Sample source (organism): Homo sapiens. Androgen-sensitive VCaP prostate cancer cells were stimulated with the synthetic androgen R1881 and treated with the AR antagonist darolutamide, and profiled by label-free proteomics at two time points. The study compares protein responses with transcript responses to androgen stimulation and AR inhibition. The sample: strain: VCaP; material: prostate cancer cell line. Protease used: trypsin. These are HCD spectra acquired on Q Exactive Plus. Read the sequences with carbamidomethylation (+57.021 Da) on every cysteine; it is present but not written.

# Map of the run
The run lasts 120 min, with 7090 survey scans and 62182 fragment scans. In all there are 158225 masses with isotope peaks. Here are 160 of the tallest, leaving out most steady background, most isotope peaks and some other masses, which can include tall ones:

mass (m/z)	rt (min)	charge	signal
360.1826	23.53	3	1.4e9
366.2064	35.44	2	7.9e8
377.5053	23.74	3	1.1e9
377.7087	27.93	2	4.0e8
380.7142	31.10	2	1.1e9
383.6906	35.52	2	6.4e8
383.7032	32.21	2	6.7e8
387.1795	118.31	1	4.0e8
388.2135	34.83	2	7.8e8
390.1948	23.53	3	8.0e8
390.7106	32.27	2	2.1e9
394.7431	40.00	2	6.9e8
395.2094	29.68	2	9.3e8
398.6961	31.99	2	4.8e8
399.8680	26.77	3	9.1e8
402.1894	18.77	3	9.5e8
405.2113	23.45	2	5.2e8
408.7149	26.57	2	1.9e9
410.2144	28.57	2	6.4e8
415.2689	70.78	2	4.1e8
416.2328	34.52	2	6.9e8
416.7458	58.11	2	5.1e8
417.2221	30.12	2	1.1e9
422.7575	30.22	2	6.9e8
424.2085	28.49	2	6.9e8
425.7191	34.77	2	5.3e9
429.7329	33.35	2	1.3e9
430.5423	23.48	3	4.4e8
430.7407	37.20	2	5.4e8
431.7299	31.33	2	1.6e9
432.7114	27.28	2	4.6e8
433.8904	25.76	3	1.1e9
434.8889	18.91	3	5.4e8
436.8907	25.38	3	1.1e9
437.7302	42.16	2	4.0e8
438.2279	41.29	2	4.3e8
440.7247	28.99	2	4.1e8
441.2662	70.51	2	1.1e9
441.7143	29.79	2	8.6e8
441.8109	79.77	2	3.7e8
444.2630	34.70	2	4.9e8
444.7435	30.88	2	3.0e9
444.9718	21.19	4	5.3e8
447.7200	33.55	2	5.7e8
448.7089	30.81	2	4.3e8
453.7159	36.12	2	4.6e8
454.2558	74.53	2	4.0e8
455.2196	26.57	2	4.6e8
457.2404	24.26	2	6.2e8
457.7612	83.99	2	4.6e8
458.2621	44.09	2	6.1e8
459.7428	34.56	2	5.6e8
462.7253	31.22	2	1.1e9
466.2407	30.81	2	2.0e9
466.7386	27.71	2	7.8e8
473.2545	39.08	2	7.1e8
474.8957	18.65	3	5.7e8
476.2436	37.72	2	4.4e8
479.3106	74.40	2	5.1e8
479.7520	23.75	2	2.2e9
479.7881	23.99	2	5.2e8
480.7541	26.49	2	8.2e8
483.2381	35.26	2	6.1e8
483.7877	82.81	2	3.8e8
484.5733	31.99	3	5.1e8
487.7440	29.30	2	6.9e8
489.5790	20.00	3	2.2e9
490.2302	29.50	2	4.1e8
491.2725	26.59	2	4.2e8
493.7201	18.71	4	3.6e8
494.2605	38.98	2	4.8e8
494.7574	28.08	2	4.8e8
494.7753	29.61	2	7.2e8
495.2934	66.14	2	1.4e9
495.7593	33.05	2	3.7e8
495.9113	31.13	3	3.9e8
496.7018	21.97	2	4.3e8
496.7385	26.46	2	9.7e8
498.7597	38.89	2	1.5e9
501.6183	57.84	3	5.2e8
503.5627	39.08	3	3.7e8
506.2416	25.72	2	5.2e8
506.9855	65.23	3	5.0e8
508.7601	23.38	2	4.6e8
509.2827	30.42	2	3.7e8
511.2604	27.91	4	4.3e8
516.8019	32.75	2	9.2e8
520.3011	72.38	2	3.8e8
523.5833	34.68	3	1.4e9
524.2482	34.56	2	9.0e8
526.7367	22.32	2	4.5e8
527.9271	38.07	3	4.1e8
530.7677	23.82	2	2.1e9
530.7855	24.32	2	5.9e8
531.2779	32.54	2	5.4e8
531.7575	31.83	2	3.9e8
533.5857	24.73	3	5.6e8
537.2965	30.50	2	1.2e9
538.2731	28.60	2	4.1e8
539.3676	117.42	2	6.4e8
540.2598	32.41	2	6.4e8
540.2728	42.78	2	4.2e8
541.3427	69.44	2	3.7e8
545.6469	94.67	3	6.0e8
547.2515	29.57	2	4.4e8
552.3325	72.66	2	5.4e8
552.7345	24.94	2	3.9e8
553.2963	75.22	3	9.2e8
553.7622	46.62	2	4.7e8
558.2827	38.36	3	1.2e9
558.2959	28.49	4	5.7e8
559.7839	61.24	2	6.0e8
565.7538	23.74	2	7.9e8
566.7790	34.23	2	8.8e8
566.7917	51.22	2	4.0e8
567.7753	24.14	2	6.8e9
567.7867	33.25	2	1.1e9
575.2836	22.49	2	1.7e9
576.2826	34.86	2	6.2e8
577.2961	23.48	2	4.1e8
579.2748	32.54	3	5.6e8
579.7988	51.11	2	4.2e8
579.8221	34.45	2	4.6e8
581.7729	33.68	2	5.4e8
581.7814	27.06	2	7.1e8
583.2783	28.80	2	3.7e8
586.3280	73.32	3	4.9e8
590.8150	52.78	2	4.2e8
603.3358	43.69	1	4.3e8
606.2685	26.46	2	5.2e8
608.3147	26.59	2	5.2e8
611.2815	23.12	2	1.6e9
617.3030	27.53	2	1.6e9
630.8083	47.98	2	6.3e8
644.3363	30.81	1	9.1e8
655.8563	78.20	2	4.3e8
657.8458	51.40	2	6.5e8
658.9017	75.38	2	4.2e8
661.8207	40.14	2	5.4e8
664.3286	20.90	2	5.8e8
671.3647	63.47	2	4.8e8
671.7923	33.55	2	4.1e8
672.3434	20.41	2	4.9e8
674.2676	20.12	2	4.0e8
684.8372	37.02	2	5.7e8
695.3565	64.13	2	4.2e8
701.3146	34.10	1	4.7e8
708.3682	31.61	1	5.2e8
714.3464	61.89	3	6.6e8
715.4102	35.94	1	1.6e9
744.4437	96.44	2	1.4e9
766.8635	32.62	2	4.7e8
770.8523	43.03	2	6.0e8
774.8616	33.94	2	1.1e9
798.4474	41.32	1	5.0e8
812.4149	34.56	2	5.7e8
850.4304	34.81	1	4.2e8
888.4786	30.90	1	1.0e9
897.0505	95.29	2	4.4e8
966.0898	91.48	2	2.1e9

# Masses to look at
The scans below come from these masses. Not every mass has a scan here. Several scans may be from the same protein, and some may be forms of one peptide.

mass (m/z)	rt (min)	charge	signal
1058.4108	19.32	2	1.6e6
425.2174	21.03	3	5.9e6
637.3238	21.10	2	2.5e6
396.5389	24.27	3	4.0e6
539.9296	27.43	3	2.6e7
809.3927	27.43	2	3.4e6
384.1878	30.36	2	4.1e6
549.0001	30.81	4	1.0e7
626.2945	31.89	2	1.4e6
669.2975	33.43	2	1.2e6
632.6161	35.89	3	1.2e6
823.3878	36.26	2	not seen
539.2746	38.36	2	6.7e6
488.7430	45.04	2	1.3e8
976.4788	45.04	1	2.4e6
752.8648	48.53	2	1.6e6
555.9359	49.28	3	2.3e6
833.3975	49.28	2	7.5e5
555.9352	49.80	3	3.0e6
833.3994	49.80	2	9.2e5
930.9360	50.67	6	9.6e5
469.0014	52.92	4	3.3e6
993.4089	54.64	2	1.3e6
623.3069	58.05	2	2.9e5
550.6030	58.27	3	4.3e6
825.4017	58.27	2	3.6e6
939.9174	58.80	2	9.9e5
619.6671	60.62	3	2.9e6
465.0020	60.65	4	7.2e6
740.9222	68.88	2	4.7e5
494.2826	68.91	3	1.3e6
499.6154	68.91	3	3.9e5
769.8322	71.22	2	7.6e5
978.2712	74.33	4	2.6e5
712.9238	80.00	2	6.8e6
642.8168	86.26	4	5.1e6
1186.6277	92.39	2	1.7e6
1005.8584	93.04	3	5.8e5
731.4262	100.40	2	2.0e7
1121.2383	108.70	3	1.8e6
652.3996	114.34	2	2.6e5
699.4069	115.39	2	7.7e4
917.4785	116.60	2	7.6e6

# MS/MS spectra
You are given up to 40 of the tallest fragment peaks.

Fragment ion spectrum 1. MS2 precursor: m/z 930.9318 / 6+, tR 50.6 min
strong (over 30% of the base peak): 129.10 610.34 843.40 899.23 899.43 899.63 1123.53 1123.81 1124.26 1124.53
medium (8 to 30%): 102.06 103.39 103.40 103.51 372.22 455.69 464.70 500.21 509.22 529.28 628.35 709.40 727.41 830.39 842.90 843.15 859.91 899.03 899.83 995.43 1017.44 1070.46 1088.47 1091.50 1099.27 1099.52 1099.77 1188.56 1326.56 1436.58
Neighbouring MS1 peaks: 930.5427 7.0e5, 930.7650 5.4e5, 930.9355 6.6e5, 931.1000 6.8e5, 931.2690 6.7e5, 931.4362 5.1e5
Possible sequences: not identified

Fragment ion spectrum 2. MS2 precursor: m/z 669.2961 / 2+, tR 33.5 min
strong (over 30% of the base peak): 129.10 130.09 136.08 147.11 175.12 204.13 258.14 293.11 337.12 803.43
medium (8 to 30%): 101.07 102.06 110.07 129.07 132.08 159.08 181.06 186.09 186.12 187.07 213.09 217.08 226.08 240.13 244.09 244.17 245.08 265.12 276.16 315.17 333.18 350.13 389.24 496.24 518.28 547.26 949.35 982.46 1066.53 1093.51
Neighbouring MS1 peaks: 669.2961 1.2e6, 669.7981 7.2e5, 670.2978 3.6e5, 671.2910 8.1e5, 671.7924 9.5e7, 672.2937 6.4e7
Possible sequences:
1) DENW[Dioxidation]DKEIEK (confidence 85%)
Source protein: Synapse-associated protein 1 (SYAP1, Q96A49)
Fragment matches: 102.06 is Imm-E, 129.10 is y1-18, 130.09 is y1-17, 147.11 is y1, 217.08 is a2, 245.08 is b2, 258.14 is y2-18, 276.16 is y2, 389.24 is y3, 518.28 is y4, 547.26 is y8^2, 949.35 is b7, 1093.51 is y8

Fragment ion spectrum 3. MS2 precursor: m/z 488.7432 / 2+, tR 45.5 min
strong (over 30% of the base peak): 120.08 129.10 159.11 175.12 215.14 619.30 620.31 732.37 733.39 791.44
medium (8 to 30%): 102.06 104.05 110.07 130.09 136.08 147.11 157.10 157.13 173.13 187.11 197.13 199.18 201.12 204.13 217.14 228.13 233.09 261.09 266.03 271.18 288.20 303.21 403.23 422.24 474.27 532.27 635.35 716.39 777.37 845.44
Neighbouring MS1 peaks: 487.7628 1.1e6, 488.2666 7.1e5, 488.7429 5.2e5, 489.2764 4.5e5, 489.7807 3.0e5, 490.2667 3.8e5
Possible sequences:
1) MELEVAER (confidence 98%)
Source protein: Golgin subfamily B member 1 (GOLGB1, Q14789)
Fragment matches: 102.06 is Imm-E, 104.05 is Imm-M, 175.12 is y1, 233.09 is a2, 261.09 is b2, 474.27 is y4, 716.39 is y6, 845.44 is y7

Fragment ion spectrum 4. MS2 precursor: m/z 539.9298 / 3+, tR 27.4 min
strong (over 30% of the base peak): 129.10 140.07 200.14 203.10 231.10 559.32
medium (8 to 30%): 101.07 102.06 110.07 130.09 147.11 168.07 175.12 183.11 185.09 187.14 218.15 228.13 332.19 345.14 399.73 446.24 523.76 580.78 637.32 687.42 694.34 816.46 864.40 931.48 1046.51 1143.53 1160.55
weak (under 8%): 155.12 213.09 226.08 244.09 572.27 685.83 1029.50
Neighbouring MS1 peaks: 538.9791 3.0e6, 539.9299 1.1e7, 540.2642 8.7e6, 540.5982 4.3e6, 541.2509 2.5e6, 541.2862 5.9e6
Possible sequences:
1) TENLNDDEKLNNAK (confidence 99%)
Source protein: Plastin-2 (LCP1, P13796)
Fragment matches: 102.06 is Imm-E, 129.10 is y1-18, 130.09 is y1-17, 147.11 is y1, 200.14 is y2-18, 203.10 is a2, 213.09 is b2-18, 218.15 is y2, 226.08 is internal EN-18, 228.13 is internal NL, 231.10 is b2, 244.09 is internal EN, 332.19 is y3, 345.14 is b3, 399.73 is y7-18^2, 446.24 is y4, 523.76 is y9^2, 559.32 is y5, 572.27 is b5, 580.78 is y10^2, 637.32 is y11^2, 685.83 is y12-17^2, 687.42 is y6, 694.34 is y12^2, 816.46 is y7, 931.48 is y8, 1046.51 is y9, 1143.53 is y10-17, 1160.55 is y10

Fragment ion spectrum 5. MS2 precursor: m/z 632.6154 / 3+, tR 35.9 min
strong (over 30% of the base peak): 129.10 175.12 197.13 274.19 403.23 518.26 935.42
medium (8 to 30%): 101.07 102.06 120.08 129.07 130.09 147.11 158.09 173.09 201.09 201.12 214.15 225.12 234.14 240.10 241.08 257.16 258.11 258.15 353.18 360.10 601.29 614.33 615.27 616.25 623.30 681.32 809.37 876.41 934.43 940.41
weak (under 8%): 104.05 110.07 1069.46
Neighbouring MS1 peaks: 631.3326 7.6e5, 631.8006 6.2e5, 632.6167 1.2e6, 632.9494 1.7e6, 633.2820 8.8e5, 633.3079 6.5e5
Possible sequences:
1) QLQEAEQEMEEM[Oxidation]KEK (confidence 90%)
Source protein: Golgin subfamily B member 1 (GOLGB1, Q14789)
Fragment matches: 101.07 is a1, 102.06 is Imm-E, 104.05 is Imm-M, 129.10 is y1-18, 130.09 is y1-17, 147.11 is y1, 214.15 is a2, 225.12 is b2-17, 258.15 is y2-18, 353.18 is b3-17, 681.32 is b6-18, 809.37 is y6, 876.41 is y7-64, 940.41 is y7, 1069.46 is y8

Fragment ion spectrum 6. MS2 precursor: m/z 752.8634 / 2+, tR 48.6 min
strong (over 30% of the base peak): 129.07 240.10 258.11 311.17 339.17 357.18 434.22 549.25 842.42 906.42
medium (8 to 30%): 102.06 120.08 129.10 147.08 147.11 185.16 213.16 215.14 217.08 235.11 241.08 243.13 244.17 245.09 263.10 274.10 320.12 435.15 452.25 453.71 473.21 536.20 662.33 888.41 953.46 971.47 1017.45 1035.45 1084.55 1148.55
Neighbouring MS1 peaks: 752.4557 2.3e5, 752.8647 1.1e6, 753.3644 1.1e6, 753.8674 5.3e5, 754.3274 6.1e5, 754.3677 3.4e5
Possible sequences:
1) EQVLEPM[Oxidation]LN[Deamidated]GTEK (confidence 99%)
Source protein: DNA topoisomerase 2-alpha (TOP2A, P11388)
Fragment matches: 102.06 is a1, 129.10 is y1-18, 147.11 is y1, 185.16 is internal VL-28, 213.16 is internal VL, 215.14 is internal LE-28, 240.10 is b2-18, 241.08 is b2-17, 243.13 is internal LE, 245.09 is internal PM[Oxidation], 258.11 is b2, 274.10 is internal N[Deamidated]GT, 339.17 is b3-18, 357.18 is b3, 434.22 is y4, 452.25 is b4-18, 453.71 is y8^2, 473.21 is internal PM[Oxidation]LN[Deamidated], 549.25 is y5, 662.33 is y6, 842.42 is y8-64, 888.41 is y8-18, 906.42 is y8, 971.47 is y9-64, 1017.45 is y9-18, 1084.55 is y10-64, 1148.55 is y10

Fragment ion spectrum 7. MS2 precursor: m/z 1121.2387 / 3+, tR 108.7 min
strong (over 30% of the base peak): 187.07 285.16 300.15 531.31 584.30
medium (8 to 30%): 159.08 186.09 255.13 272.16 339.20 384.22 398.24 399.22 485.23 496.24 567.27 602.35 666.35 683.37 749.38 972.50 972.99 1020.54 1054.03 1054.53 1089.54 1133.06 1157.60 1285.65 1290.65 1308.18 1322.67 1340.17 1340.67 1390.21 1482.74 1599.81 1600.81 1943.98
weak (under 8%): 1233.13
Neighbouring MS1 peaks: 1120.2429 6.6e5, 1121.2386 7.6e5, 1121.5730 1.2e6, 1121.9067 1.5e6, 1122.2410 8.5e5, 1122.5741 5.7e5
Possible sequences:
1) DALVNAVVDSLSAYGSTVSNLQHSALM[Oxidation]APSSLK (confidence 99%)
Source protein: Protein transport protein Sec24B (SEC24B, O95487)
Fragment matches: 159.08 is a2, 186.09 is internal NA, 187.07 is b2, 272.16 is a3, 285.16 is internal VNA, 300.15 is b3, 384.22 is internal VNAV, 398.24 is internal ALVN, 399.22 is b4, 496.24 is b5-17, 531.31 is y5, 567.27 is b6-17, 584.30 is b6, 602.35 is y6, 666.35 is b7-17, 683.37 is b7, 749.38 is y7, 972.50 is y19^2, 1020.54 is y10, 1054.03 is y20^2, 1054.53 is y20^2+i, 1089.54 is y21^2, 1133.06 is y22^2, 1157.60 is y11, 1233.13 is y24^2, 1285.65 is y12, 1290.65 is y25^2, 1308.18 is y26-64^2, 1340.17 is y26^2, 1340.67 is y26^2+i, 1599.81 is y15, 1600.81 is y15+i, 1943.98 is y19

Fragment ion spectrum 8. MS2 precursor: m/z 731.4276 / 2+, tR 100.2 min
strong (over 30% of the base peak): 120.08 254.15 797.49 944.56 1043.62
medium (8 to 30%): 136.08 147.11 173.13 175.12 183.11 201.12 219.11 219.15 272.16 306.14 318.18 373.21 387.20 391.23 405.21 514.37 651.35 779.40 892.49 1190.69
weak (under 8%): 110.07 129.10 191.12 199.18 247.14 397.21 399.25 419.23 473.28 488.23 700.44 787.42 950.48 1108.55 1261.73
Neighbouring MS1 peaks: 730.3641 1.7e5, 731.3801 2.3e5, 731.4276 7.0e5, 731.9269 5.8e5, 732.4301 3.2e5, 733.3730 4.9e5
Possible sequences:
1) LSAFVFPGELLLR (confidence 99%)
Source protein: Neutral amino acid transporter B(0) (SLC1A5, Q15758)
Fragment matches: 120.08 is Imm-F, 173.13 is a2, 175.12 is y1, 183.11 is b2-18, 191.12 is internal AF-28, 201.12 is b2, 219.11 is internal AF, 219.15 is internal FV-28, 247.14 is internal FV, 254.15 is b3-18, 272.16 is b3, 306.14 is internal SAF, 318.18 is internal AFV, 391.23 is a4, 397.21 is internal PGEL, 399.25 is y7^2, 405.21 is internal SAFV, 419.23 is b4, 514.37 is y4, 700.44 is y6, 797.49 is y7, 944.56 is y8, 1043.62 is y9, 1190.69 is y10, 1261.73 is y11

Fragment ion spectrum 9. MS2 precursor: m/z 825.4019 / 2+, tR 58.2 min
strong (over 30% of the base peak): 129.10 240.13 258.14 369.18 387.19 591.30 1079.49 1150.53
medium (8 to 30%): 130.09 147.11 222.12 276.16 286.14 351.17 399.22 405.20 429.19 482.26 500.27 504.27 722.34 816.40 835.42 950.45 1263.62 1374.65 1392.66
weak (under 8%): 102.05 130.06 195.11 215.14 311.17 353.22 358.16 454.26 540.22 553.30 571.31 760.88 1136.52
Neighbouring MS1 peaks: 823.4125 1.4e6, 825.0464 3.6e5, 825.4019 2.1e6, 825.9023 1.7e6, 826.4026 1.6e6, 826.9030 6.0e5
Possible sequences:
1) EKELAEDIMSVEEK (confidence 99%)
Source protein: Tetratricopeptide repeat protein 19, mitochondrial (TTC19, Q6DKK2)
Fragment matches: 102.05 is a1, 129.10 is y1-18, 130.09 is y1-17, 147.11 is y1, 240.13 is b2-18, 258.14 is b2, 276.16 is y2, 358.16 is internal EDI, 369.18 is b3-18, 387.19 is b3, 405.20 is y3, 429.19 is internal LAED, 482.26 is b4-18, 500.27 is b4, 504.27 is y4, 553.30 is b5-18, 571.31 is b5, 591.30 is y5, 722.34 is y6, 760.88 is y13^2, 816.40 is prec-18^2, 835.42 is y7, 950.45 is y8, 1079.49 is y9, 1150.53 is y10, 1263.62 is y11, 1374.65 is b12, 1392.66 is y12

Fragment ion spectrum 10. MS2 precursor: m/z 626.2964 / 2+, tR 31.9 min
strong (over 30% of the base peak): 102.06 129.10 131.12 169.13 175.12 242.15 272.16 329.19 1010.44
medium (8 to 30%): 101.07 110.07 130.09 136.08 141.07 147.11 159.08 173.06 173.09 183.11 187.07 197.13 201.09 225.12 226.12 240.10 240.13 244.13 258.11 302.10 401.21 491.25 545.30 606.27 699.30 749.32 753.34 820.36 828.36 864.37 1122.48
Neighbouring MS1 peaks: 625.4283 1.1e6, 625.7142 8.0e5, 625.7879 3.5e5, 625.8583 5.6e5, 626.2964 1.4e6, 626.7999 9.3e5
Possible sequences:
1) LQEQFDEQSK (confidence 99%)
Source protein: Golgin subfamily B member 1 (GOLGB1, Q14789)
Fragment matches: 101.07 is Imm-Q, 102.06 is Imm-E, 129.10 is y1-18, 130.09 is y1-17, 147.11 is y1, 225.12 is b2-17, 242.15 is b2, 491.25 is y4, 606.27 is y5, 753.34 is y6, 864.37 is y7-17, 1010.44 is y8

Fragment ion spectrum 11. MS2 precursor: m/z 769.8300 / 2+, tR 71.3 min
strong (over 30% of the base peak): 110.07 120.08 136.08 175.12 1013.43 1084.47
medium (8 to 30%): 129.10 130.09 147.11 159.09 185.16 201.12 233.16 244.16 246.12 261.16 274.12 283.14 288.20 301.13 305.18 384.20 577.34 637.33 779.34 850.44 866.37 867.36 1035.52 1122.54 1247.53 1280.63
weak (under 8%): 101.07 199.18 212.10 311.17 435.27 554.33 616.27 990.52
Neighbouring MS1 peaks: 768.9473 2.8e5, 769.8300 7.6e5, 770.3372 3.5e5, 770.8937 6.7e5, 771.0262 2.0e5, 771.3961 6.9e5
Possible sequences:
1) GSFYAFSYYYDR (confidence 90%)
Source protein: Nucleoside diphosphate phosphatase ENTPD5 (ENTPD5, O75356)
Fragment matches: 120.08 is Imm-F, 136.08 is Imm-Y, 175.12 is y1, 274.12 is b3-18, 616.27 is y4, 779.34 is y5, 866.37 is y6, 1013.43 is y7, 1084.47 is y8, 1247.53 is y9

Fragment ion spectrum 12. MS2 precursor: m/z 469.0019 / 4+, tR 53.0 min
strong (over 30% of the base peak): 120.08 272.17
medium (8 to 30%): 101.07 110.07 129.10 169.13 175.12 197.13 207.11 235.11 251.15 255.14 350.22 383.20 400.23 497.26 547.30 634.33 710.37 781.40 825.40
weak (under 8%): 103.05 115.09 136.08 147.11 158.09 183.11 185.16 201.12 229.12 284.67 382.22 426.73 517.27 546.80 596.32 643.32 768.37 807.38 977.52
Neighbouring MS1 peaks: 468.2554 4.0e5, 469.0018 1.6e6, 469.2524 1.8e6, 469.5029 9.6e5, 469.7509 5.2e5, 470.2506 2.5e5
Possible sequences:
1) VLHM[Oxidation]VGDKPVFSFQPR (confidence 99%)
Source protein: Serine--tRNA ligase, mitochondrial (SARS2, Q9NP81)
Fragment matches: 101.07 is Imm-Q, 110.07 is Imm-H, 120.08 is Imm-F, 158.09 is y1-17, 169.13 is internal PV-28, 175.12 is y1, 185.16 is a2, 197.13 is internal PV, 207.11 is internal FS-28, 235.11 is internal FS, 251.15 is internal LH, 255.14 is y2-17, 272.17 is y2, 350.22 is b3, 382.22 is y3-18, 383.20 is y3-17, 400.23 is y3, 497.26 is b4, 546.80 is b10^2, 547.30 is y4, 596.32 is b5, 634.33 is y5, 768.37 is b7, 781.40 is y6, 977.52 is y8

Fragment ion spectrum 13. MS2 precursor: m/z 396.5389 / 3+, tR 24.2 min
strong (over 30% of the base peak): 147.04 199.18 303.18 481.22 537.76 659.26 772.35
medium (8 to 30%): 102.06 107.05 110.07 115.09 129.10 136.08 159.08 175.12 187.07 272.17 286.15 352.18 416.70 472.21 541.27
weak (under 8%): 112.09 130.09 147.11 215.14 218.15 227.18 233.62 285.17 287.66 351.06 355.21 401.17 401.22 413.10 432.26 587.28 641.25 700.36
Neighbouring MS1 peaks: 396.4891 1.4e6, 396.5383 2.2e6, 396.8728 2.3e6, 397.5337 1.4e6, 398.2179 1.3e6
Possible sequences:
1) LLEEERDQR (confidence 99%)
Source protein: Golgin subfamily B member 1 (GOLGB1, Q14789)
Fragment matches: 102.06 is Imm-E, 112.09 is Imm-R-17, 175.12 is y1, 199.18 is a2, 227.18 is b2, 285.17 is y2-18, 286.15 is y2-17, 287.66 is y4^2, 303.18 is y2, 352.18 is y5^2, 416.70 is y6^2, 472.21 is y7-18^2, 481.22 is y7^2, 537.76 is y8^2

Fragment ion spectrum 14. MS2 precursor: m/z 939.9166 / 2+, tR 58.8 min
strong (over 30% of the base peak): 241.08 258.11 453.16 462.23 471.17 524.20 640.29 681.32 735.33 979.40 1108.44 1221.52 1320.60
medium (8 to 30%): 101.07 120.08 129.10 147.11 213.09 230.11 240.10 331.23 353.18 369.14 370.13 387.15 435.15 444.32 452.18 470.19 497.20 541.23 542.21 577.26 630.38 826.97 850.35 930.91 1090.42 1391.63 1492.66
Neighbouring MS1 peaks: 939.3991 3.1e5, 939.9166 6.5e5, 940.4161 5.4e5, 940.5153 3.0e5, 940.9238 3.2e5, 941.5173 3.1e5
Possible sequences:
1) QEETAVLEEDSADWEK (confidence 99%)
Source protein: Synapse-associated protein 1 (SYAP1, Q96A49)
Fragment matches: 101.07 is a1, 129.10 is y1-18, 147.11 is y1, 230.11 is a2, 240.10 is b2-18, 241.08 is b2-17, 258.11 is b2, 369.14 is b3-18, 370.13 is b3-17, 387.15 is b3, 462.23 is y3, 470.19 is b4-18, 471.17 is b4-17, 541.23 is b5-18, 542.21 is b5-17, 577.26 is y4, 640.29 is b6-18, 735.33 is y6, 850.35 is y7, 930.91 is prec-18^2, 979.40 is y8, 1090.42 is y9-18, 1108.44 is y9, 1221.52 is y10, 1320.60 is y11, 1391.63 is y12, 1492.66 is y13

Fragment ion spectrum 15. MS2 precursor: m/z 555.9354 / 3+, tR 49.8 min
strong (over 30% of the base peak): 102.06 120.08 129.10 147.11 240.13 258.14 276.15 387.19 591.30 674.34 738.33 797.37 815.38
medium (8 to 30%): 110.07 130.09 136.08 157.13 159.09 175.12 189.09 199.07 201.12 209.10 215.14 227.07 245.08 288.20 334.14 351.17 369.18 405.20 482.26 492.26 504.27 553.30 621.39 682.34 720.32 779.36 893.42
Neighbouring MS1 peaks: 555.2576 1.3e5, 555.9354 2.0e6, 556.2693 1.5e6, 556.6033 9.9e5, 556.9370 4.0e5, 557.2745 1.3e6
Against scan 9, this peptide measures about 16.00 Da heavier. The peaks in common include that scan's b2, b3, y1, y2, y3, y4 and y5. Shifted by that mass: that scan's y6 to 738.33.
Possible sequences:
1) EKELAEDIM[Oxidation]SVEEK (confidence 99%)
Source protein: Tetratricopeptide repeat protein 19, mitochondrial (TTC19, Q6DKK2)
Fragment matches: 102.06 is a1, 129.10 is y1-18, 130.09 is y1-17, 147.11 is y1, 227.07 is internal ED-18, 240.13 is b2-18, 245.08 is internal ED, 258.14 is b2, 276.15 is y2, 334.14 is internal M[Oxidation]SV, 369.18 is b3-18, 387.19 is b3, 405.20 is y3, 482.26 is b4-18, 504.27 is y4, 553.30 is b5-18, 591.30 is y5, 674.34 is y6-64, 682.34 is b6-18, 720.32 is y6-18, 738.33 is y6, 797.37 is b7-18, 815.38 is b7

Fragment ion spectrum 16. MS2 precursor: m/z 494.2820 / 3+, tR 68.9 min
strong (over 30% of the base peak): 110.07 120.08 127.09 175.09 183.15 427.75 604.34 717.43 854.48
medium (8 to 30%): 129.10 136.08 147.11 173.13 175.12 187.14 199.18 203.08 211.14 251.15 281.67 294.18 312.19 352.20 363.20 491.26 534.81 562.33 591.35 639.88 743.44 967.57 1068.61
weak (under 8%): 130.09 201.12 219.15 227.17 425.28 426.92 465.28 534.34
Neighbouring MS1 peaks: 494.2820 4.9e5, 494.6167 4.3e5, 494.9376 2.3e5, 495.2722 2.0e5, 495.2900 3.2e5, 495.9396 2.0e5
Possible sequences:
1) AMPITLHLLQSTR (confidence 99%)
Source protein: Transcription elongation factor A protein 2 (TCEA2, Q15560)
Fragment matches: 110.07 is Imm-H, 175.09 is a2, 175.12 is y1, 183.15 is internal PI-28, 199.18 is internal LL-28, 203.08 is b2, 211.14 is internal PI, 227.17 is internal LL, 251.15 is internal LH, 294.18 is internal PIT-18, 312.19 is internal PIT, 352.20 is internal TLH, 363.20 is y3, 425.28 is internal PITL, 426.92 is y11^3, 427.75 is y7^2, 465.28 is internal ITLH, 491.26 is y4, 534.81 is y9^2, 562.33 is internal PITLH, 591.35 is y10^2, 604.34 is y5, 639.88 is y11^2, 717.43 is y6, 854.48 is y7, 967.57 is y8, 1068.61 is y9

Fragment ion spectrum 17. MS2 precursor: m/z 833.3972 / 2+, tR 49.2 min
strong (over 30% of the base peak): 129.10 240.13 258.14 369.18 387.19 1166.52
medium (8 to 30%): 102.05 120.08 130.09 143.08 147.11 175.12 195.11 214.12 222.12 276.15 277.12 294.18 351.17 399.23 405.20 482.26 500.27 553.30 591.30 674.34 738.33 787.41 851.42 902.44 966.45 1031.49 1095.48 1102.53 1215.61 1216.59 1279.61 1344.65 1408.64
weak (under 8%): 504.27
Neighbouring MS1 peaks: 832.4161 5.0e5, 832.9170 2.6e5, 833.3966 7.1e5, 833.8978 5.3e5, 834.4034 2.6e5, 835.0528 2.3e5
Same neutral mass as scan 15, in a different charge state. The peaks in common include scan 15's b2, b3, y1, y2, y3, y4, y5 and y6.
Possible sequences:
1) EKELAEDIM[Oxidation]SVEEK (confidence 99%)
Source protein: Tetratricopeptide repeat protein 19, mitochondrial (TTC19, Q6DKK2)
Fragment matches: 102.05 is a1, 129.10 is y1-18, 130.09 is y1-17, 147.11 is y1, 240.13 is b2-18, 258.14 is b2, 276.15 is y2, 369.18 is b3-18, 387.19 is b3, 405.20 is y3, 482.26 is b4-18, 500.27 is b4, 504.27 is y4, 553.30 is b5-18, 591.30 is y5, 674.34 is y6-64, 738.33 is y6, 851.42 is y7, 902.44 is y8-64, 966.45 is y8, 1031.49 is y9-64, 1095.48 is y9, 1102.53 is y10-64, 1166.52 is y10, 1215.61 is y11-64, 1279.61 is y11, 1344.65 is y12-64, 1408.64 is y12

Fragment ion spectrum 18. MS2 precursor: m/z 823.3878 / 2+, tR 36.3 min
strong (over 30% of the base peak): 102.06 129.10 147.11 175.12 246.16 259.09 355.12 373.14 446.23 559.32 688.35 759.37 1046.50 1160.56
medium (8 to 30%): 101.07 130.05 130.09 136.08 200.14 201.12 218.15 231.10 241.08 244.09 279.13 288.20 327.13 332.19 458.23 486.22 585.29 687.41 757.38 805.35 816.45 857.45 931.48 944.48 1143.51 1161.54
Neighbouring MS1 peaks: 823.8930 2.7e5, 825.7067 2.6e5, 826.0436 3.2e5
Against scan 4, the neutral mass is about 27.99 Da heavier. Recurring here: scan 4's y3, y4, y5, y6, y7, y8, y9 and y10. Moved by the same mass: that scan's b2 to 259.09, b3 to 373.14.
Possible sequences:
1) [Formyl]-TENLNDDEKLNNAK (confidence 90%)
Source protein: Plastin-2 (LCP1, P13796)
Fragment matches: 102.06 is a1, 129.10 is y1-18, 130.05 is b1, 130.09 is y1-17, 147.11 is y1, 200.14 is y2-18, 201.12 is y2-17, 218.15 is y2, 231.10 is a2, 241.08 is b2-18, 244.09 is internal EN, 259.09 is b2, 332.19 is y3, 355.12 is b3-18, 373.14 is b3, 446.23 is y4, 486.22 is b4, 559.32 is y5, 687.41 is y6, 816.45 is y7, 931.48 is y8, 1046.50 is y9, 1143.51 is y10-17, 1160.56 is y10

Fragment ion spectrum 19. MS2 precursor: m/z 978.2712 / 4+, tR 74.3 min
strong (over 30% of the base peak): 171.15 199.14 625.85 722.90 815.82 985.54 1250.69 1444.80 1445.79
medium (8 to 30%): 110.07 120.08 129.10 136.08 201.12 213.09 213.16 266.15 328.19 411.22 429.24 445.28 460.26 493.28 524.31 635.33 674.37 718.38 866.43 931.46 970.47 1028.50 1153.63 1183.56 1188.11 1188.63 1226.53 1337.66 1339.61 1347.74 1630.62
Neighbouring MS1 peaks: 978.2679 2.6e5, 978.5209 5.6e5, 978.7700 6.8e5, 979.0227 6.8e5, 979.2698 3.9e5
Possible sequences:
1) VVETIQAQLLSTHDPPAAQHLSEPPPPAPGLSWGAGLK (confidence 90%)
Source protein: Isoform 2 of Serine/threonine-protein kinase BRSK2 (BRSK2, Q8IWQ3-2) (or a close relative)
Fragment matches: 110.07 is Imm-H, 129.10 is y1-18, 171.15 is a2, 199.14 is b2, 201.12 is internal LS, 213.09 is internal DP, 266.15 is internal PPA, 328.19 is b3, 411.22 is b4-18, 429.24 is b4, 445.28 is y5, 460.26 is internal PPPPA, 493.28 is y10^2, 524.31 is b5-18, 625.85 is y13^2, 674.37 is y14^2, 718.38 is y7, 722.90 is y15^2, 985.54 is y10, 1153.63 is y12, 1188.11 is y24^2, 1250.69 is y13, 1347.74 is y14, 1444.80 is y15, 1445.79 is y15+i

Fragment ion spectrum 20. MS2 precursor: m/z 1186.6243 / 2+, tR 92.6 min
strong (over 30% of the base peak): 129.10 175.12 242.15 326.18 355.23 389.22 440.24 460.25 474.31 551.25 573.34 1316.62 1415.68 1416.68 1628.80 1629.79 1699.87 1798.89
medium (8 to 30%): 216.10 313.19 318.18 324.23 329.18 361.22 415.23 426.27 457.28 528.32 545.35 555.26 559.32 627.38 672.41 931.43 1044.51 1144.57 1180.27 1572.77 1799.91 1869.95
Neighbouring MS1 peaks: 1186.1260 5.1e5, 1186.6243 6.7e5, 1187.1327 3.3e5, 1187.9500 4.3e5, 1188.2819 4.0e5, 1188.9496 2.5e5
Possible sequences:
1) FGLALAVAGGVVNSALYNVDAGHR with an M+1 precursor (confidence 90%)
Source protein: Prohibitin 1 (PHB1, P35232)
Fragment matches: 175.12 is y1, 242.15 is internal GLA, 313.19 is internal VVN, 318.18 is b3, 355.23 is internal GLAL, 361.22 is a4, 389.22 is b4, 440.24 is y4, 555.26 is y5, 573.34 is b6, 672.41 is b7, 931.43 is y8, 1044.51 is y9, 1316.62 is y12, 1415.68 is y13, 1416.68 is y13+i, 1628.80 is y16, 1699.87 is y17, 1798.89 is y18, 1869.95 is y19

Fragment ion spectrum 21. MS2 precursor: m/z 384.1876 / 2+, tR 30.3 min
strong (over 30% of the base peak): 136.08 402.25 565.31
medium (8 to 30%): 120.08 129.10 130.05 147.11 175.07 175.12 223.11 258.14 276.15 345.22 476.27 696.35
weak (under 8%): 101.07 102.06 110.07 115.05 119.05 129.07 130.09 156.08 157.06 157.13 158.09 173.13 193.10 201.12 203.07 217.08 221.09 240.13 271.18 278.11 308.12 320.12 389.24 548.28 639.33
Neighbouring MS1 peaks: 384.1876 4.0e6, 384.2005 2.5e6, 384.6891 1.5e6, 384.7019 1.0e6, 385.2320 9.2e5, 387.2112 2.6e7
Possible sequences:
1) DSYGGLR (confidence 98%)
Source protein: Ubiquitin carboxyl-terminal hydrolase 28 (USP28, Q96RU2)
Fragment matches: 115.05 is internal GG, 136.08 is Imm-Y, 158.09 is y1-17, 175.07 is a2, 175.12 is y1, 193.10 is internal YG-28, 203.07 is b2, 221.09 is internal YG, 271.18 is y2-17, 278.11 is internal YGG, 308.12 is internal SYG, 345.22 is y3, 402.25 is y4, 548.28 is y5-17, 565.31 is y5

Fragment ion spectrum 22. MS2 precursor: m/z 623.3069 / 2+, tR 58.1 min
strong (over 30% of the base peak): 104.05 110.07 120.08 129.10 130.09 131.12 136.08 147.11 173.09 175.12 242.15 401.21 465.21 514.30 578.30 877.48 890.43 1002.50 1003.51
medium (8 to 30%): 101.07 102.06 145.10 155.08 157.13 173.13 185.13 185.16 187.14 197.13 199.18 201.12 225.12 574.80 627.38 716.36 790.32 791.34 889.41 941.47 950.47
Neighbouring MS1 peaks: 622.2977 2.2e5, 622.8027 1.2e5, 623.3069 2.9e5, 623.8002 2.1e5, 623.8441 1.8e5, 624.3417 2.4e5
Possible sequences:
1) ATMSYLLGGGM[Oxidation]K with an M+1 precursor (confidence 90%)
Source protein: Tetratricopeptide repeat protein 19, mitochondrial (TTC19, Q6DKK2)
Fragment matches: 104.05 is Imm-M, 129.10 is y1-18, 130.09 is y1-17, 136.08 is Imm-Y, 145.10 is a2, 147.11 is y1, 155.08 is b2-18, 173.09 is b2, 401.21 is y5-64, 465.21 is y5, 514.30 is y6-64, 578.30 is y6, 627.38 is y7-64, 877.48 is y9-64, 941.47 is y9

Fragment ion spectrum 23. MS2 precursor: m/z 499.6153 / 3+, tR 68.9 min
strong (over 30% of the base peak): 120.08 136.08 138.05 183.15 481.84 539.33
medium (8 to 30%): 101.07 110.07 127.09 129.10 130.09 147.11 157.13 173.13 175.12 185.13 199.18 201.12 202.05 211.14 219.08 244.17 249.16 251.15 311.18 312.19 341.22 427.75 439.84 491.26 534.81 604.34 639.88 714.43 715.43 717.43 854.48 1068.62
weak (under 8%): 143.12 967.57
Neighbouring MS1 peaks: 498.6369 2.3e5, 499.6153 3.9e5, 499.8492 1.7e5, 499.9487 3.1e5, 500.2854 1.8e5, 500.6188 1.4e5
Relative to scan 16, this peptide measures about 16.00 Da heavier. The peaks in common include that scan's y5, y6, y7, y7^2, y8, y9, y9^2 and y11^2. Shifted by that mass: scan 16's b2 to 219.08.
Possible sequences:
1) AM[Oxidation]PITLHLLQSTR (confidence 99%)
Source protein: Transcription elongation factor A protein 2 (TCEA2, Q15560)
Fragment matches: 101.07 is Imm-Q, 110.07 is Imm-H, 175.12 is y1, 219.08 is b2, 312.19 is internal PIT, 427.75 is y7^2, 491.26 is y4, 534.81 is y9^2, 604.34 is y5, 639.88 is y11^2, 717.43 is y6, 854.48 is y7, 967.57 is y8, 1068.62 is y9

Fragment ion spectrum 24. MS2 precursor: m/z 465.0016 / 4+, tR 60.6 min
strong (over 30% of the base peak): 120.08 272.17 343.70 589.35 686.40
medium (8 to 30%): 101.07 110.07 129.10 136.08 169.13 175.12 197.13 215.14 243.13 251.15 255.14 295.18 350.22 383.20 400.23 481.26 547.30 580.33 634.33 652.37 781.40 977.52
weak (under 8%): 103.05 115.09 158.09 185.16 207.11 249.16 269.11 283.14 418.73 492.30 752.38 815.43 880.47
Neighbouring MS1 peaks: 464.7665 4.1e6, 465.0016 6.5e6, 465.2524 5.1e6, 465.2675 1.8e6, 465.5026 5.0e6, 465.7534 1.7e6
Relative to scan 12, this peptide measures about 16.00 Da lighter. Shared peaks include scan 12's b3, y1, y2, y3, y4, y5 and y6. Moved by the same mass: that scan's b4 to 481.26, b5 to 580.33, b7 to 752.38.
Possible sequences:
1) VLHMVGDKPVFSFQPR (confidence 99%)
Source protein: Serine--tRNA ligase, mitochondrial (SARS2, Q9NP81)
Fragment matches: 101.07 is Imm-Q, 110.07 is Imm-H, 120.08 is Imm-F, 158.09 is y1-17, 169.13 is internal PV-28, 175.12 is y1, 185.16 is a2, 197.13 is internal PV, 251.15 is internal LH, 255.14 is y2-17, 269.11 is internal HM, 272.17 is y2, 350.22 is b3, 383.20 is y3-17, 400.23 is y3, 481.26 is b4, 547.30 is y4, 580.33 is b5, 634.33 is y5, 752.38 is b7, 781.40 is y6, 880.47 is b8, 977.52 is b9

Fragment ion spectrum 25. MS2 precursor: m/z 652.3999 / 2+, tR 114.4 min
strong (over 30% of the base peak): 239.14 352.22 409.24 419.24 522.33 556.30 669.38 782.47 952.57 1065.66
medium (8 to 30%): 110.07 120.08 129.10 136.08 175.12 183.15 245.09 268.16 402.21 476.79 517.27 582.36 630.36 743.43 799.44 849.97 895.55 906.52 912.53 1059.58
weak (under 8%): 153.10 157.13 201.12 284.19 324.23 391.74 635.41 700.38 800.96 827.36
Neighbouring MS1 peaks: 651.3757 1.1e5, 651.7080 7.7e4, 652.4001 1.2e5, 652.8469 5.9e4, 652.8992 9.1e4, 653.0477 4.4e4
Possible sequences:
1) [Formyl]-LPLGLLLHPFR (confidence 90%)
Source protein: Protein transport protein Sec24B (SEC24B, O95487)
Fragment matches: 110.07 is Imm-H, 120.08 is Imm-F, 175.12 is y1, 239.14 is b2, 268.16 is internal PLG, 284.19 is internal LGL, 324.23 is a3, 352.22 is b3, 391.74 is y6^2, 402.21 is y3-17, 409.24 is b4, 419.24 is y3, 476.79 is y8^2, 522.33 is b5, 556.30 is y4, 635.41 is b6, 669.38 is y5, 782.47 is y6, 895.55 is y7, 952.57 is y8, 1065.66 is y9

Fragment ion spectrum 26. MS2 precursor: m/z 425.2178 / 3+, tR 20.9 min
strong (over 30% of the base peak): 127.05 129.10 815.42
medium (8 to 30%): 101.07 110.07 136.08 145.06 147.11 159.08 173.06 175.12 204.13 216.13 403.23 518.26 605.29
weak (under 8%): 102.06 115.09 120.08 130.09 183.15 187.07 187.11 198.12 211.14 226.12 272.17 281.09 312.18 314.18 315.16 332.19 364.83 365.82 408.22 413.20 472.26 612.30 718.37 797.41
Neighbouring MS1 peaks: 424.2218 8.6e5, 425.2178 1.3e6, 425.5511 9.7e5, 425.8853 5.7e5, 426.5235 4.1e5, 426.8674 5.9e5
Possible sequences:
1) GDASKPLSDAQGK (confidence 99%)
Source protein: Zinc finger protein 830 (ZNF830, Q96NB3)
Fragment matches: 101.07 is Imm-Q, 129.10 is y1-18, 130.09 is y1-17, 145.06 is a2, 147.11 is y1, 173.06 is b2, 187.11 is y2-17, 204.13 is y2, 314.18 is y3-18, 315.16 is y3-17, 332.19 is y3, 403.23 is y4, 408.22 is y8^2, 413.20 is internal PLSD, 472.26 is y9^2, 518.26 is y5, 605.29 is y6, 612.30 is internal PLSDAQ, 718.37 is y7, 797.41 is y8-18, 815.42 is y8

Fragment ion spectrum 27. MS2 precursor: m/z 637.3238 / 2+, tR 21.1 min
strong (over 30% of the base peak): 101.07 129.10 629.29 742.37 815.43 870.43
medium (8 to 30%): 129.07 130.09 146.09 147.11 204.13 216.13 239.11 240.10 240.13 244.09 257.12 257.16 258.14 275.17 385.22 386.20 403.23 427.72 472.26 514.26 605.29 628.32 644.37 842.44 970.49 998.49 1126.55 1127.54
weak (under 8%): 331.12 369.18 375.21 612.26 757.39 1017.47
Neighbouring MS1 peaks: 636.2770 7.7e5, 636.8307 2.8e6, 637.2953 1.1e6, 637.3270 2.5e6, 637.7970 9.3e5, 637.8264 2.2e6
The same neutral mass as scan 26, in a different charge state and at about the same time. Shared peaks include scan 26's y1, y2, y4, y6, y8 and y9^2.
Possible sequences:
1) GDASKPLSDAQGK (confidence 80%)
2) GDASKPLSDQAGK (confidence 20%)
These differ by one swap of neighbours.
Source protein: Zinc finger protein 830 (ZNF830, Q96NB3), if the peptide is right
Fragment matches (first sequence): 101.07 is Imm-Q, 129.10 is y1-18, 130.09 is y1-17, 147.11 is y1, 204.13 is y2, 244.09 is b3, 257.12 is internal AQG, 331.12 is b4, 385.22 is y4-18, 386.20 is y4-17, 403.23 is y4, 472.26 is y9^2, 605.29 is y6, 628.32 is prec-18^2, 815.43 is y8

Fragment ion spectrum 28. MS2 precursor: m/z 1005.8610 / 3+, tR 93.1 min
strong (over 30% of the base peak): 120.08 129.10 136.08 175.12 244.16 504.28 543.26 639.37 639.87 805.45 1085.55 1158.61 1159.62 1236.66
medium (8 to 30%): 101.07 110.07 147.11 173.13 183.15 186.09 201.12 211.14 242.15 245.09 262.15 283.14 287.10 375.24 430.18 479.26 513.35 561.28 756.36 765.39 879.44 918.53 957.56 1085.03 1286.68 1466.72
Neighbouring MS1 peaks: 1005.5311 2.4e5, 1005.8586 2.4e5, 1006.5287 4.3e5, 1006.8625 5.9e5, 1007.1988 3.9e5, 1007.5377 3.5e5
Possible sequences:
1) M[Oxidation]PGQLPILEGEVFDSVKPGLSAFVDQPK with an M+1 precursor (confidence 60%)
Source protein: Nucleoside diphosphate phosphatase ENTPD5 (ENTPD5, O75356), if the peptide is right
Fragment matches: 101.07 is Imm-Q, 120.08 is Imm-F, 129.10 is y1-18, 147.11 is y1, 244.16 is y2, 245.09 is b2, 283.14 is internal PGQ, 430.18 is b4, 479.26 is b5-64, 543.26 is b5, 1158.61 is y11, 1159.62 is y11+i, 1236.66 is y23^2

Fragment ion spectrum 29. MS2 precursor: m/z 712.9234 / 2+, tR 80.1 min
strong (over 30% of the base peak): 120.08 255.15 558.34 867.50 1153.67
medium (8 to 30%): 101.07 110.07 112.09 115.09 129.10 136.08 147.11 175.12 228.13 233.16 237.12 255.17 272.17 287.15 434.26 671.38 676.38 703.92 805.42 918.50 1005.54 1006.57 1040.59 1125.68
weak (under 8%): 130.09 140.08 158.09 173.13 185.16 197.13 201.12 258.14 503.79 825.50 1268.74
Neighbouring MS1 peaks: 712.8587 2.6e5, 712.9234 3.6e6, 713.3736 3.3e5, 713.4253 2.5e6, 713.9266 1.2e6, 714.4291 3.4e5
Possible sequences:
1) [Formyl]-ILFRPVASQLPR (confidence 85%)
Source protein: Prohibitin 1 (PHB1, P35232)
Fragment matches: 101.07 is Imm-Q, 112.09 is Imm-R-17, 120.08 is Imm-F, 158.09 is y1-17, 175.12 is y1, 197.13 is internal PV, 255.15 is y2-17, 255.17 is b2, 258.14 is internal VAS, 272.17 is y2, 434.26 is y8^2, 503.79 is y9-17^2, 558.34 is b4, 671.38 is y6, 703.92 is prec-18^2, 825.50 is b7, 867.50 is y8, 1040.59 is b9, 1125.68 is a10, 1153.67 is b10

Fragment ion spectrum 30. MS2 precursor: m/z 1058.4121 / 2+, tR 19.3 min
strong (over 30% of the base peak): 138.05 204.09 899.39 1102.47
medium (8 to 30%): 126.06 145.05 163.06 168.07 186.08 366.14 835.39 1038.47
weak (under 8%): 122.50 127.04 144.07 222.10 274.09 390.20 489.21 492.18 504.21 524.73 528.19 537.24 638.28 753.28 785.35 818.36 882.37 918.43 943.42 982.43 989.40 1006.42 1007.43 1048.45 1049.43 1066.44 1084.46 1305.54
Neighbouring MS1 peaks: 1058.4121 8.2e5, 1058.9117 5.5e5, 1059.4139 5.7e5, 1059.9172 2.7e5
Possible sequences:
1) N[Glycan:HexNAc2Hex5]FTM[Oxidation]NEK (confidence 90%)
Source protein: Gamma-glutamyl hydrolase (GGH, Q92820)
Fragment matches: 138.05 is oxonium HexNAc fragment, 144.07 is oxonium HexNAc fragment, 168.07 is oxonium HexNAc-2H2O, 186.08 is oxonium HexNAc-H2O, 204.09 is oxonium HexNAc, 366.14 is oxonium HexHexNAc, 390.20 is y3, 528.19 is oxonium Hex2HexNAc, 537.24 is y4, 638.28 is y5, 753.28 is b6, 785.35 is y6, 899.39 is Y0, 1102.47 is Y1, 1305.54 is Y2

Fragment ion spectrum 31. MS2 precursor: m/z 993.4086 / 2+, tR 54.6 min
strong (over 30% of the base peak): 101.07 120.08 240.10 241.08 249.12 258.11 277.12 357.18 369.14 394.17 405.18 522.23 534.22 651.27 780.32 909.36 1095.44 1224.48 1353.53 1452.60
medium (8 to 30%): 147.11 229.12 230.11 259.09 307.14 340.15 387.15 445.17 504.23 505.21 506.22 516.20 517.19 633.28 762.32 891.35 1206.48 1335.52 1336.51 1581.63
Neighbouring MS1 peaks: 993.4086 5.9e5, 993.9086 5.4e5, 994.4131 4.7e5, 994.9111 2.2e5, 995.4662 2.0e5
Possible sequences:
1) FEQEVEEWEEEQSCK (confidence 99%)
Source protein: Ubiquitin carboxyl-terminal hydrolase 28 (USP28, Q96RU2)
Fragment matches: 101.07 is Imm-Q, 120.08 is Imm-F, 147.11 is y1, 229.12 is internal EV, 230.11 is internal EQ-28, 240.10 is internal EQ-18, 241.08 is internal EE-18, 249.12 is a2, 258.11 is internal EQ, 259.09 is internal EE, 277.12 is b2, 307.14 is y2, 357.18 is internal QEV, 369.14 is internal EQE-18, 387.15 is internal EQE, 394.17 is y3, 405.18 is b3, 445.17 is internal EEW, 504.23 is y4-18, 505.21 is y4-17, 506.22 is a4, 516.20 is b4-18, 517.19 is b4-17, 522.23 is y4, 534.22 is b4, 633.28 is b5, 651.27 is y5, 780.32 is y6, 891.35 is y7-18, 909.36 is y7, 1095.44 is y8, 1206.48 is b9, 1224.48 is y9, 1335.52 is b10, 1336.51 is y10-17, 1353.53 is y10, 1452.60 is y11, 1581.63 is y12

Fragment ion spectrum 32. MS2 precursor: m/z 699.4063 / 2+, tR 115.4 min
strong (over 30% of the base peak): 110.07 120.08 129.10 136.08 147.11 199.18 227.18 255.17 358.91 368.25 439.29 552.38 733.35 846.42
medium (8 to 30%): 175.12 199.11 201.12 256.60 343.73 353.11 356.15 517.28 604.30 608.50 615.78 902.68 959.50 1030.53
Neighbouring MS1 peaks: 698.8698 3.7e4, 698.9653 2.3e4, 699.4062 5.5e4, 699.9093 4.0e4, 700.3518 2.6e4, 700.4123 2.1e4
Possible sequences:
1) [Formyl]-LLIALLESNQQK (confidence 90%)
Source protein: Serine--tRNA ligase, mitochondrial (SARS2, Q9NP81)
Fragment matches: 129.10 is y1-18, 147.11 is y1, 227.18 is a2, 255.17 is b2, 368.25 is b3, 439.29 is b4, 517.28 is y4, 552.38 is b5, 604.30 is y5, 733.35 is y6, 846.42 is y7, 959.50 is y8

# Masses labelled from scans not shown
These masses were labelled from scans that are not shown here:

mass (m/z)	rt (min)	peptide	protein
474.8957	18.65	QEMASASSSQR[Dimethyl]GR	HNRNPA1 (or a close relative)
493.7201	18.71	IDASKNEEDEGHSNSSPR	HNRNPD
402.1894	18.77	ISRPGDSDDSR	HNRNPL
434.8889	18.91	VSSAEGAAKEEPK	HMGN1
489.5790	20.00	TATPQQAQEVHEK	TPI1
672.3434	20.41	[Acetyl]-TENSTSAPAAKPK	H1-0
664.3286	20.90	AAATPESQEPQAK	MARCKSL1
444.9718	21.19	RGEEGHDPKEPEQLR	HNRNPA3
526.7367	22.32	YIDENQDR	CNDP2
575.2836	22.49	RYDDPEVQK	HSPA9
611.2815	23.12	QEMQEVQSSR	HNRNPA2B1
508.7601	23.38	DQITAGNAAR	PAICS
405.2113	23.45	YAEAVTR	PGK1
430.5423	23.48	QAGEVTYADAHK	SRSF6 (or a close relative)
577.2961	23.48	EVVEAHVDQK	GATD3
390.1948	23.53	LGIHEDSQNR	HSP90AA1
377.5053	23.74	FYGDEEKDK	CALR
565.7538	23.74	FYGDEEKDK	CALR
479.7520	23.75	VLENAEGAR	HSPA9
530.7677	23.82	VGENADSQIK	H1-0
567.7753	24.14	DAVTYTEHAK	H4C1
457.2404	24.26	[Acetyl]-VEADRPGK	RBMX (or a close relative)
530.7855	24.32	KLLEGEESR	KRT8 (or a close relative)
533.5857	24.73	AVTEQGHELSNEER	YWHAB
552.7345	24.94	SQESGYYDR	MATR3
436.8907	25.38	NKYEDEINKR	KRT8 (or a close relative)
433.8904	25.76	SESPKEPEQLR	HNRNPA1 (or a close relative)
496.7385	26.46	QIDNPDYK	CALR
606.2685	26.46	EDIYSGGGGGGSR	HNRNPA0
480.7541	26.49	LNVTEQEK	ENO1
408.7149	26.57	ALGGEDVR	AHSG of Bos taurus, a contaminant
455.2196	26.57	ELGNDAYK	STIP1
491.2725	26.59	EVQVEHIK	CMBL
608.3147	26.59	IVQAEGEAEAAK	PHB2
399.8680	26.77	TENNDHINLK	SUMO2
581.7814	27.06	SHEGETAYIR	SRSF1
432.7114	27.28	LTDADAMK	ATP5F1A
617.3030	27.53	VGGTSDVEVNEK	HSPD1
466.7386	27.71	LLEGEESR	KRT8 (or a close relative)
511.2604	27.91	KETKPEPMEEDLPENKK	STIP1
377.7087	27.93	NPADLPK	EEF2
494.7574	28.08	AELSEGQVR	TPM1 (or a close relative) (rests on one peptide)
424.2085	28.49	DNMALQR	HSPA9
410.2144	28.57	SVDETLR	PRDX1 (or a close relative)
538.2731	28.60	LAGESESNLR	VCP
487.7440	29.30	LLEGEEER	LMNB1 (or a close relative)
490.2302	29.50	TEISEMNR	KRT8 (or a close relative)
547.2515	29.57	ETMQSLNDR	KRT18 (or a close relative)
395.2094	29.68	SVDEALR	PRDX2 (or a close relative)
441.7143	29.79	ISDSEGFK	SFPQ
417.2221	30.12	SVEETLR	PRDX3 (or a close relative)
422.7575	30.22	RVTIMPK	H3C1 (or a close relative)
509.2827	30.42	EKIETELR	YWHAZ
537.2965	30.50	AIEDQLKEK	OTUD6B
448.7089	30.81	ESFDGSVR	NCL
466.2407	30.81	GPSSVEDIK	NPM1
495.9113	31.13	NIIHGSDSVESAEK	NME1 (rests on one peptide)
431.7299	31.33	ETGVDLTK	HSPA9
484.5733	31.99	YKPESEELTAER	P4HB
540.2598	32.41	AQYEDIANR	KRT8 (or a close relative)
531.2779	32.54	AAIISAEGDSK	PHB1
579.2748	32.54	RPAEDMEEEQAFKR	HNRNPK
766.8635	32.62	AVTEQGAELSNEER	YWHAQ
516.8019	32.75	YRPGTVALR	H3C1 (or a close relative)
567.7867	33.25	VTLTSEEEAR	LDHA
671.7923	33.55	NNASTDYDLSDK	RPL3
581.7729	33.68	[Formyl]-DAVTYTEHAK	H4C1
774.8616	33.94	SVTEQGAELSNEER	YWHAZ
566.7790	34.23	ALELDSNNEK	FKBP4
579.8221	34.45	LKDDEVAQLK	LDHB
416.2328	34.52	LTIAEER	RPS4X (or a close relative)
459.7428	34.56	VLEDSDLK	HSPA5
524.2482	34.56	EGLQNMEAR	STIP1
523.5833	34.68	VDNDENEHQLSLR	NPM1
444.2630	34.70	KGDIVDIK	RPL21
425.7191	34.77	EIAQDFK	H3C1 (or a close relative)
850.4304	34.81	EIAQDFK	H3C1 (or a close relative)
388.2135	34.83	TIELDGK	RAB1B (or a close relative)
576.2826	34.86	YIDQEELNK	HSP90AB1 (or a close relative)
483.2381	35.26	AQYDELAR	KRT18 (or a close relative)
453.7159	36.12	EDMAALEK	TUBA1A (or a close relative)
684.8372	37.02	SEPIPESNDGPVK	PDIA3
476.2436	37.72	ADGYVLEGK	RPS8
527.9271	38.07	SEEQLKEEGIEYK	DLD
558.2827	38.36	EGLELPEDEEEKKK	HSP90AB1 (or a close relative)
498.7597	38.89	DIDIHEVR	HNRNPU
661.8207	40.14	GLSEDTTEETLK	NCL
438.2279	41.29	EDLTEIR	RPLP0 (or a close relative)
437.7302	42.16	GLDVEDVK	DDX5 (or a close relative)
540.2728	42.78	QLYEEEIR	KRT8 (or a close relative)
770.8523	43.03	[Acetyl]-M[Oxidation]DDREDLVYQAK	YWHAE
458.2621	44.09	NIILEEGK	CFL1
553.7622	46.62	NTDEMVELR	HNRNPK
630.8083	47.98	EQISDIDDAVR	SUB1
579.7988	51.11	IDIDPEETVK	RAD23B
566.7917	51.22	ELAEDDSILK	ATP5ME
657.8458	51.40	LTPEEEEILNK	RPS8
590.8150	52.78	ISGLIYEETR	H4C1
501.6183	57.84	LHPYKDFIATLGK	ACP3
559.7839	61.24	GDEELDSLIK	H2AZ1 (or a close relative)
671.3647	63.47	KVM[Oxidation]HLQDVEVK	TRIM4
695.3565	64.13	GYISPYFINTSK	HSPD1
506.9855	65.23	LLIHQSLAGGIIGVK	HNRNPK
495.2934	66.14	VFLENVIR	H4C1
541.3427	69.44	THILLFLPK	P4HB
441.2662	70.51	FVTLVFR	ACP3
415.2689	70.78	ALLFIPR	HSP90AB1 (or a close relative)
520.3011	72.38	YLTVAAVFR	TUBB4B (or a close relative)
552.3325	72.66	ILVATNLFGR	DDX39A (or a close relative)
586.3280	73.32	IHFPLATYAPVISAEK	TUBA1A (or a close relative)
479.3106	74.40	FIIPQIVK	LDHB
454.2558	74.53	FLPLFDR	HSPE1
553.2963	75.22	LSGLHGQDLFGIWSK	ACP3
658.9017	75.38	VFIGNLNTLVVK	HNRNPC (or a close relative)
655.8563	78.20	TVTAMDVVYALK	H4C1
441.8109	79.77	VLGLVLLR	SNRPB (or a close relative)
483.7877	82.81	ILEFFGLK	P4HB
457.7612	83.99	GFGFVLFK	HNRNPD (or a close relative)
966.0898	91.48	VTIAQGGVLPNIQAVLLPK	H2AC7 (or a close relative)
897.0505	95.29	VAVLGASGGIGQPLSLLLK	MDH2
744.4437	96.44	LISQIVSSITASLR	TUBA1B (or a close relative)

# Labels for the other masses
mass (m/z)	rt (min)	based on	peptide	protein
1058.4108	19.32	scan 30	N[Glycan:HexNAc2Hex5]FTM[Oxidation]NEK	GGH
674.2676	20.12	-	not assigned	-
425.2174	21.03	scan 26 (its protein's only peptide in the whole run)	GDASKPLSDAQGK	ZNF830 (rests on one peptide)
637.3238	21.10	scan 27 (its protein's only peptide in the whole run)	GDASKPLSDAQGK (uncertain)	ZNF830, if the peptide is right (rests on one peptide)
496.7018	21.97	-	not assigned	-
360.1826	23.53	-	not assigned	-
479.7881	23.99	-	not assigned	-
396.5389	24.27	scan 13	LLEEERDQR	GOLGB1
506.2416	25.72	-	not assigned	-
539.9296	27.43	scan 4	TENLNDDEKLNNAK	LCP1
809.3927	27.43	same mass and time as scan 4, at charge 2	TENLNDDEKLNNAK	LCP1
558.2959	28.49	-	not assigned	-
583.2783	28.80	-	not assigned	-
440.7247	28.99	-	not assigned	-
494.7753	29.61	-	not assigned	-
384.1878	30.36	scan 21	DSYGGLR	USP28
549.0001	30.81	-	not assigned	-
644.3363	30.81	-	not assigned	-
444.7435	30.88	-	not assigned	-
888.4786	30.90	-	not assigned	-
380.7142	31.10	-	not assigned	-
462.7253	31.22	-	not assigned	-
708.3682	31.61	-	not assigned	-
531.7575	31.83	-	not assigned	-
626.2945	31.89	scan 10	LQEQFDEQSK	GOLGB1
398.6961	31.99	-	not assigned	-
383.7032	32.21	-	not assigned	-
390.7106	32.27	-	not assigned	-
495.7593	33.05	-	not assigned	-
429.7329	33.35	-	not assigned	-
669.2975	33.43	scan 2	DENW[Dioxidation]DKEIEK	SYAP1
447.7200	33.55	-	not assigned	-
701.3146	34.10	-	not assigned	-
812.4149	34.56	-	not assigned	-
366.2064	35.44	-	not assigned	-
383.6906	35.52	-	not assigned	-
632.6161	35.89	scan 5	QLQEAEQEMEEM[Oxidation]KEK	GOLGB1
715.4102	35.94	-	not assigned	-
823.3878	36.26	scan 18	[Formyl]-TENLNDDEKLNNAK	LCP1
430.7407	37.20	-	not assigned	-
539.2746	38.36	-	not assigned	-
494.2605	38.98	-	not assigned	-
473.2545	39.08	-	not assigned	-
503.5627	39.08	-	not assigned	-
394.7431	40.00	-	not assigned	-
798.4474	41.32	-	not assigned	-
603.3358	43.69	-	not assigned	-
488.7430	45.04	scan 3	MELEVAER	GOLGB1
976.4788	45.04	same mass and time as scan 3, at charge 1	MELEVAER	GOLGB1
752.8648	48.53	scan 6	EQVLEPM[Oxidation]LN[Deamidated]GTEK	TOP2A
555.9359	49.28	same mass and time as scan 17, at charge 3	EKELAEDIM[Oxidation]SVEEK	TTC19
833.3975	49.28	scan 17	EKELAEDIM[Oxidation]SVEEK	TTC19
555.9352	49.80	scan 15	EKELAEDIM[Oxidation]SVEEK	TTC19
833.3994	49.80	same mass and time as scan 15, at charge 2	EKELAEDIM[Oxidation]SVEEK	TTC19
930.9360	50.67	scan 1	not assigned	-
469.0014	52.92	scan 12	VLHM[Oxidation]VGDKPVFSFQPR	SARS2
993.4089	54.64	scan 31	FEQEVEEWEEEQSCK	USP28
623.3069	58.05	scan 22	ATMSYLLGGGM[Oxidation]K with an M+1 precursor	TTC19
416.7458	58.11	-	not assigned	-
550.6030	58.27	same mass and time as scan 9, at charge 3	EKELAEDIMSVEEK	TTC19
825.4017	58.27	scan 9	EKELAEDIMSVEEK	TTC19
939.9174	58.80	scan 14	QEETAVLEEDSADWEK	SYAP1
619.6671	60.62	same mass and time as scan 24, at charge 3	VLHMVGDKPVFSFQPR	SARS2
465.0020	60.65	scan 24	VLHMVGDKPVFSFQPR	SARS2
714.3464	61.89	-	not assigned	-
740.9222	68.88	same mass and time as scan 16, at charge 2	AMPITLHLLQSTR	TCEA2
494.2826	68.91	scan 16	AMPITLHLLQSTR	TCEA2
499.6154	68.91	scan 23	AM[Oxidation]PITLHLLQSTR	TCEA2
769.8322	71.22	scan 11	GSFYAFSYYYDR	ENTPD5
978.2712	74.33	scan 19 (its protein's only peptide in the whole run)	VVETIQAQLLSTHDPPAAQHLSEPPPPAPGLSWGAGLK	BRSK2 (or a close relative) (rests on one peptide)
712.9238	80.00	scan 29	[Formyl]-ILFRPVASQLPR	PHB1
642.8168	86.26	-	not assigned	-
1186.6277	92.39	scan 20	FGLALAVAGGVVNSALYNVDAGHR with an M+1 precursor	PHB1
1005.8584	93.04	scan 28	M[Oxidation]PGQLPILEGEVFDSVKPGLSAFVDQPK with an M+1 precursor (uncertain)	ENTPD5, if the peptide is right
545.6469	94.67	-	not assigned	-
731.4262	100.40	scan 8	LSAFVFPGELLLR	SLC1A5
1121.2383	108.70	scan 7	DALVNAVVDSLSAYGSTVSNLQHSALM[Oxidation]APSSLK	SEC24B
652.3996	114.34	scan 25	[Formyl]-LPLGLLLHPFR	SEC24B
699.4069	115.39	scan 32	[Formyl]-LLIALLESNQQK	SARS2
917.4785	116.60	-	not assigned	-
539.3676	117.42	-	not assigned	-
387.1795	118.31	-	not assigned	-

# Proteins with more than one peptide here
- Scans 2 and 14: 2 peptides of Synapse-associated protein 1 (SYAP1, Q96A49). These scans cover residues 303-318 and 337-346 of its 352 residues.
- Scans 3, 5, 10 and 13: 4 peptides of Golgin subfamily B member 1 (GOLGB1, Q14789). These scans cover residues 324-331, 1215-1224, 1663-1677 and 3156-3164 of its 3259 residues.
- Scans 7 and 25: 2 peptides of Protein transport protein Sec24B (SEC24B, O95487). These scans cover residues 579-589 and 1040-1072 of its 1268 residues.
- Scans 9, 15, 17 and 22: 2 peptides of Tetratricopeptide repeat protein 19, mitochondrial (TTC19, Q6DKK2). These scans cover residues 161-172 and 216-229 of its 380 residues.
- Scans 12, 24 and 32: 2 peptides of Serine--tRNA ligase, mitochondrial (SARS2, Q9NP81). These scans cover residues 188-203 and 460-471 of its 518 residues.
- Scans 20 and 29: 2 peptides of Prohibitin 1 (PHB1, P35232). These scans cover residues 12-35 and 94-105 of its 272 residues.
- Scans 21 and 31: 2 peptides of Ubiquitin carboxyl-terminal hydrolase 28 (USP28, Q96RU2). These scans cover residues 632-638 and 688-702 of its 1077 residues.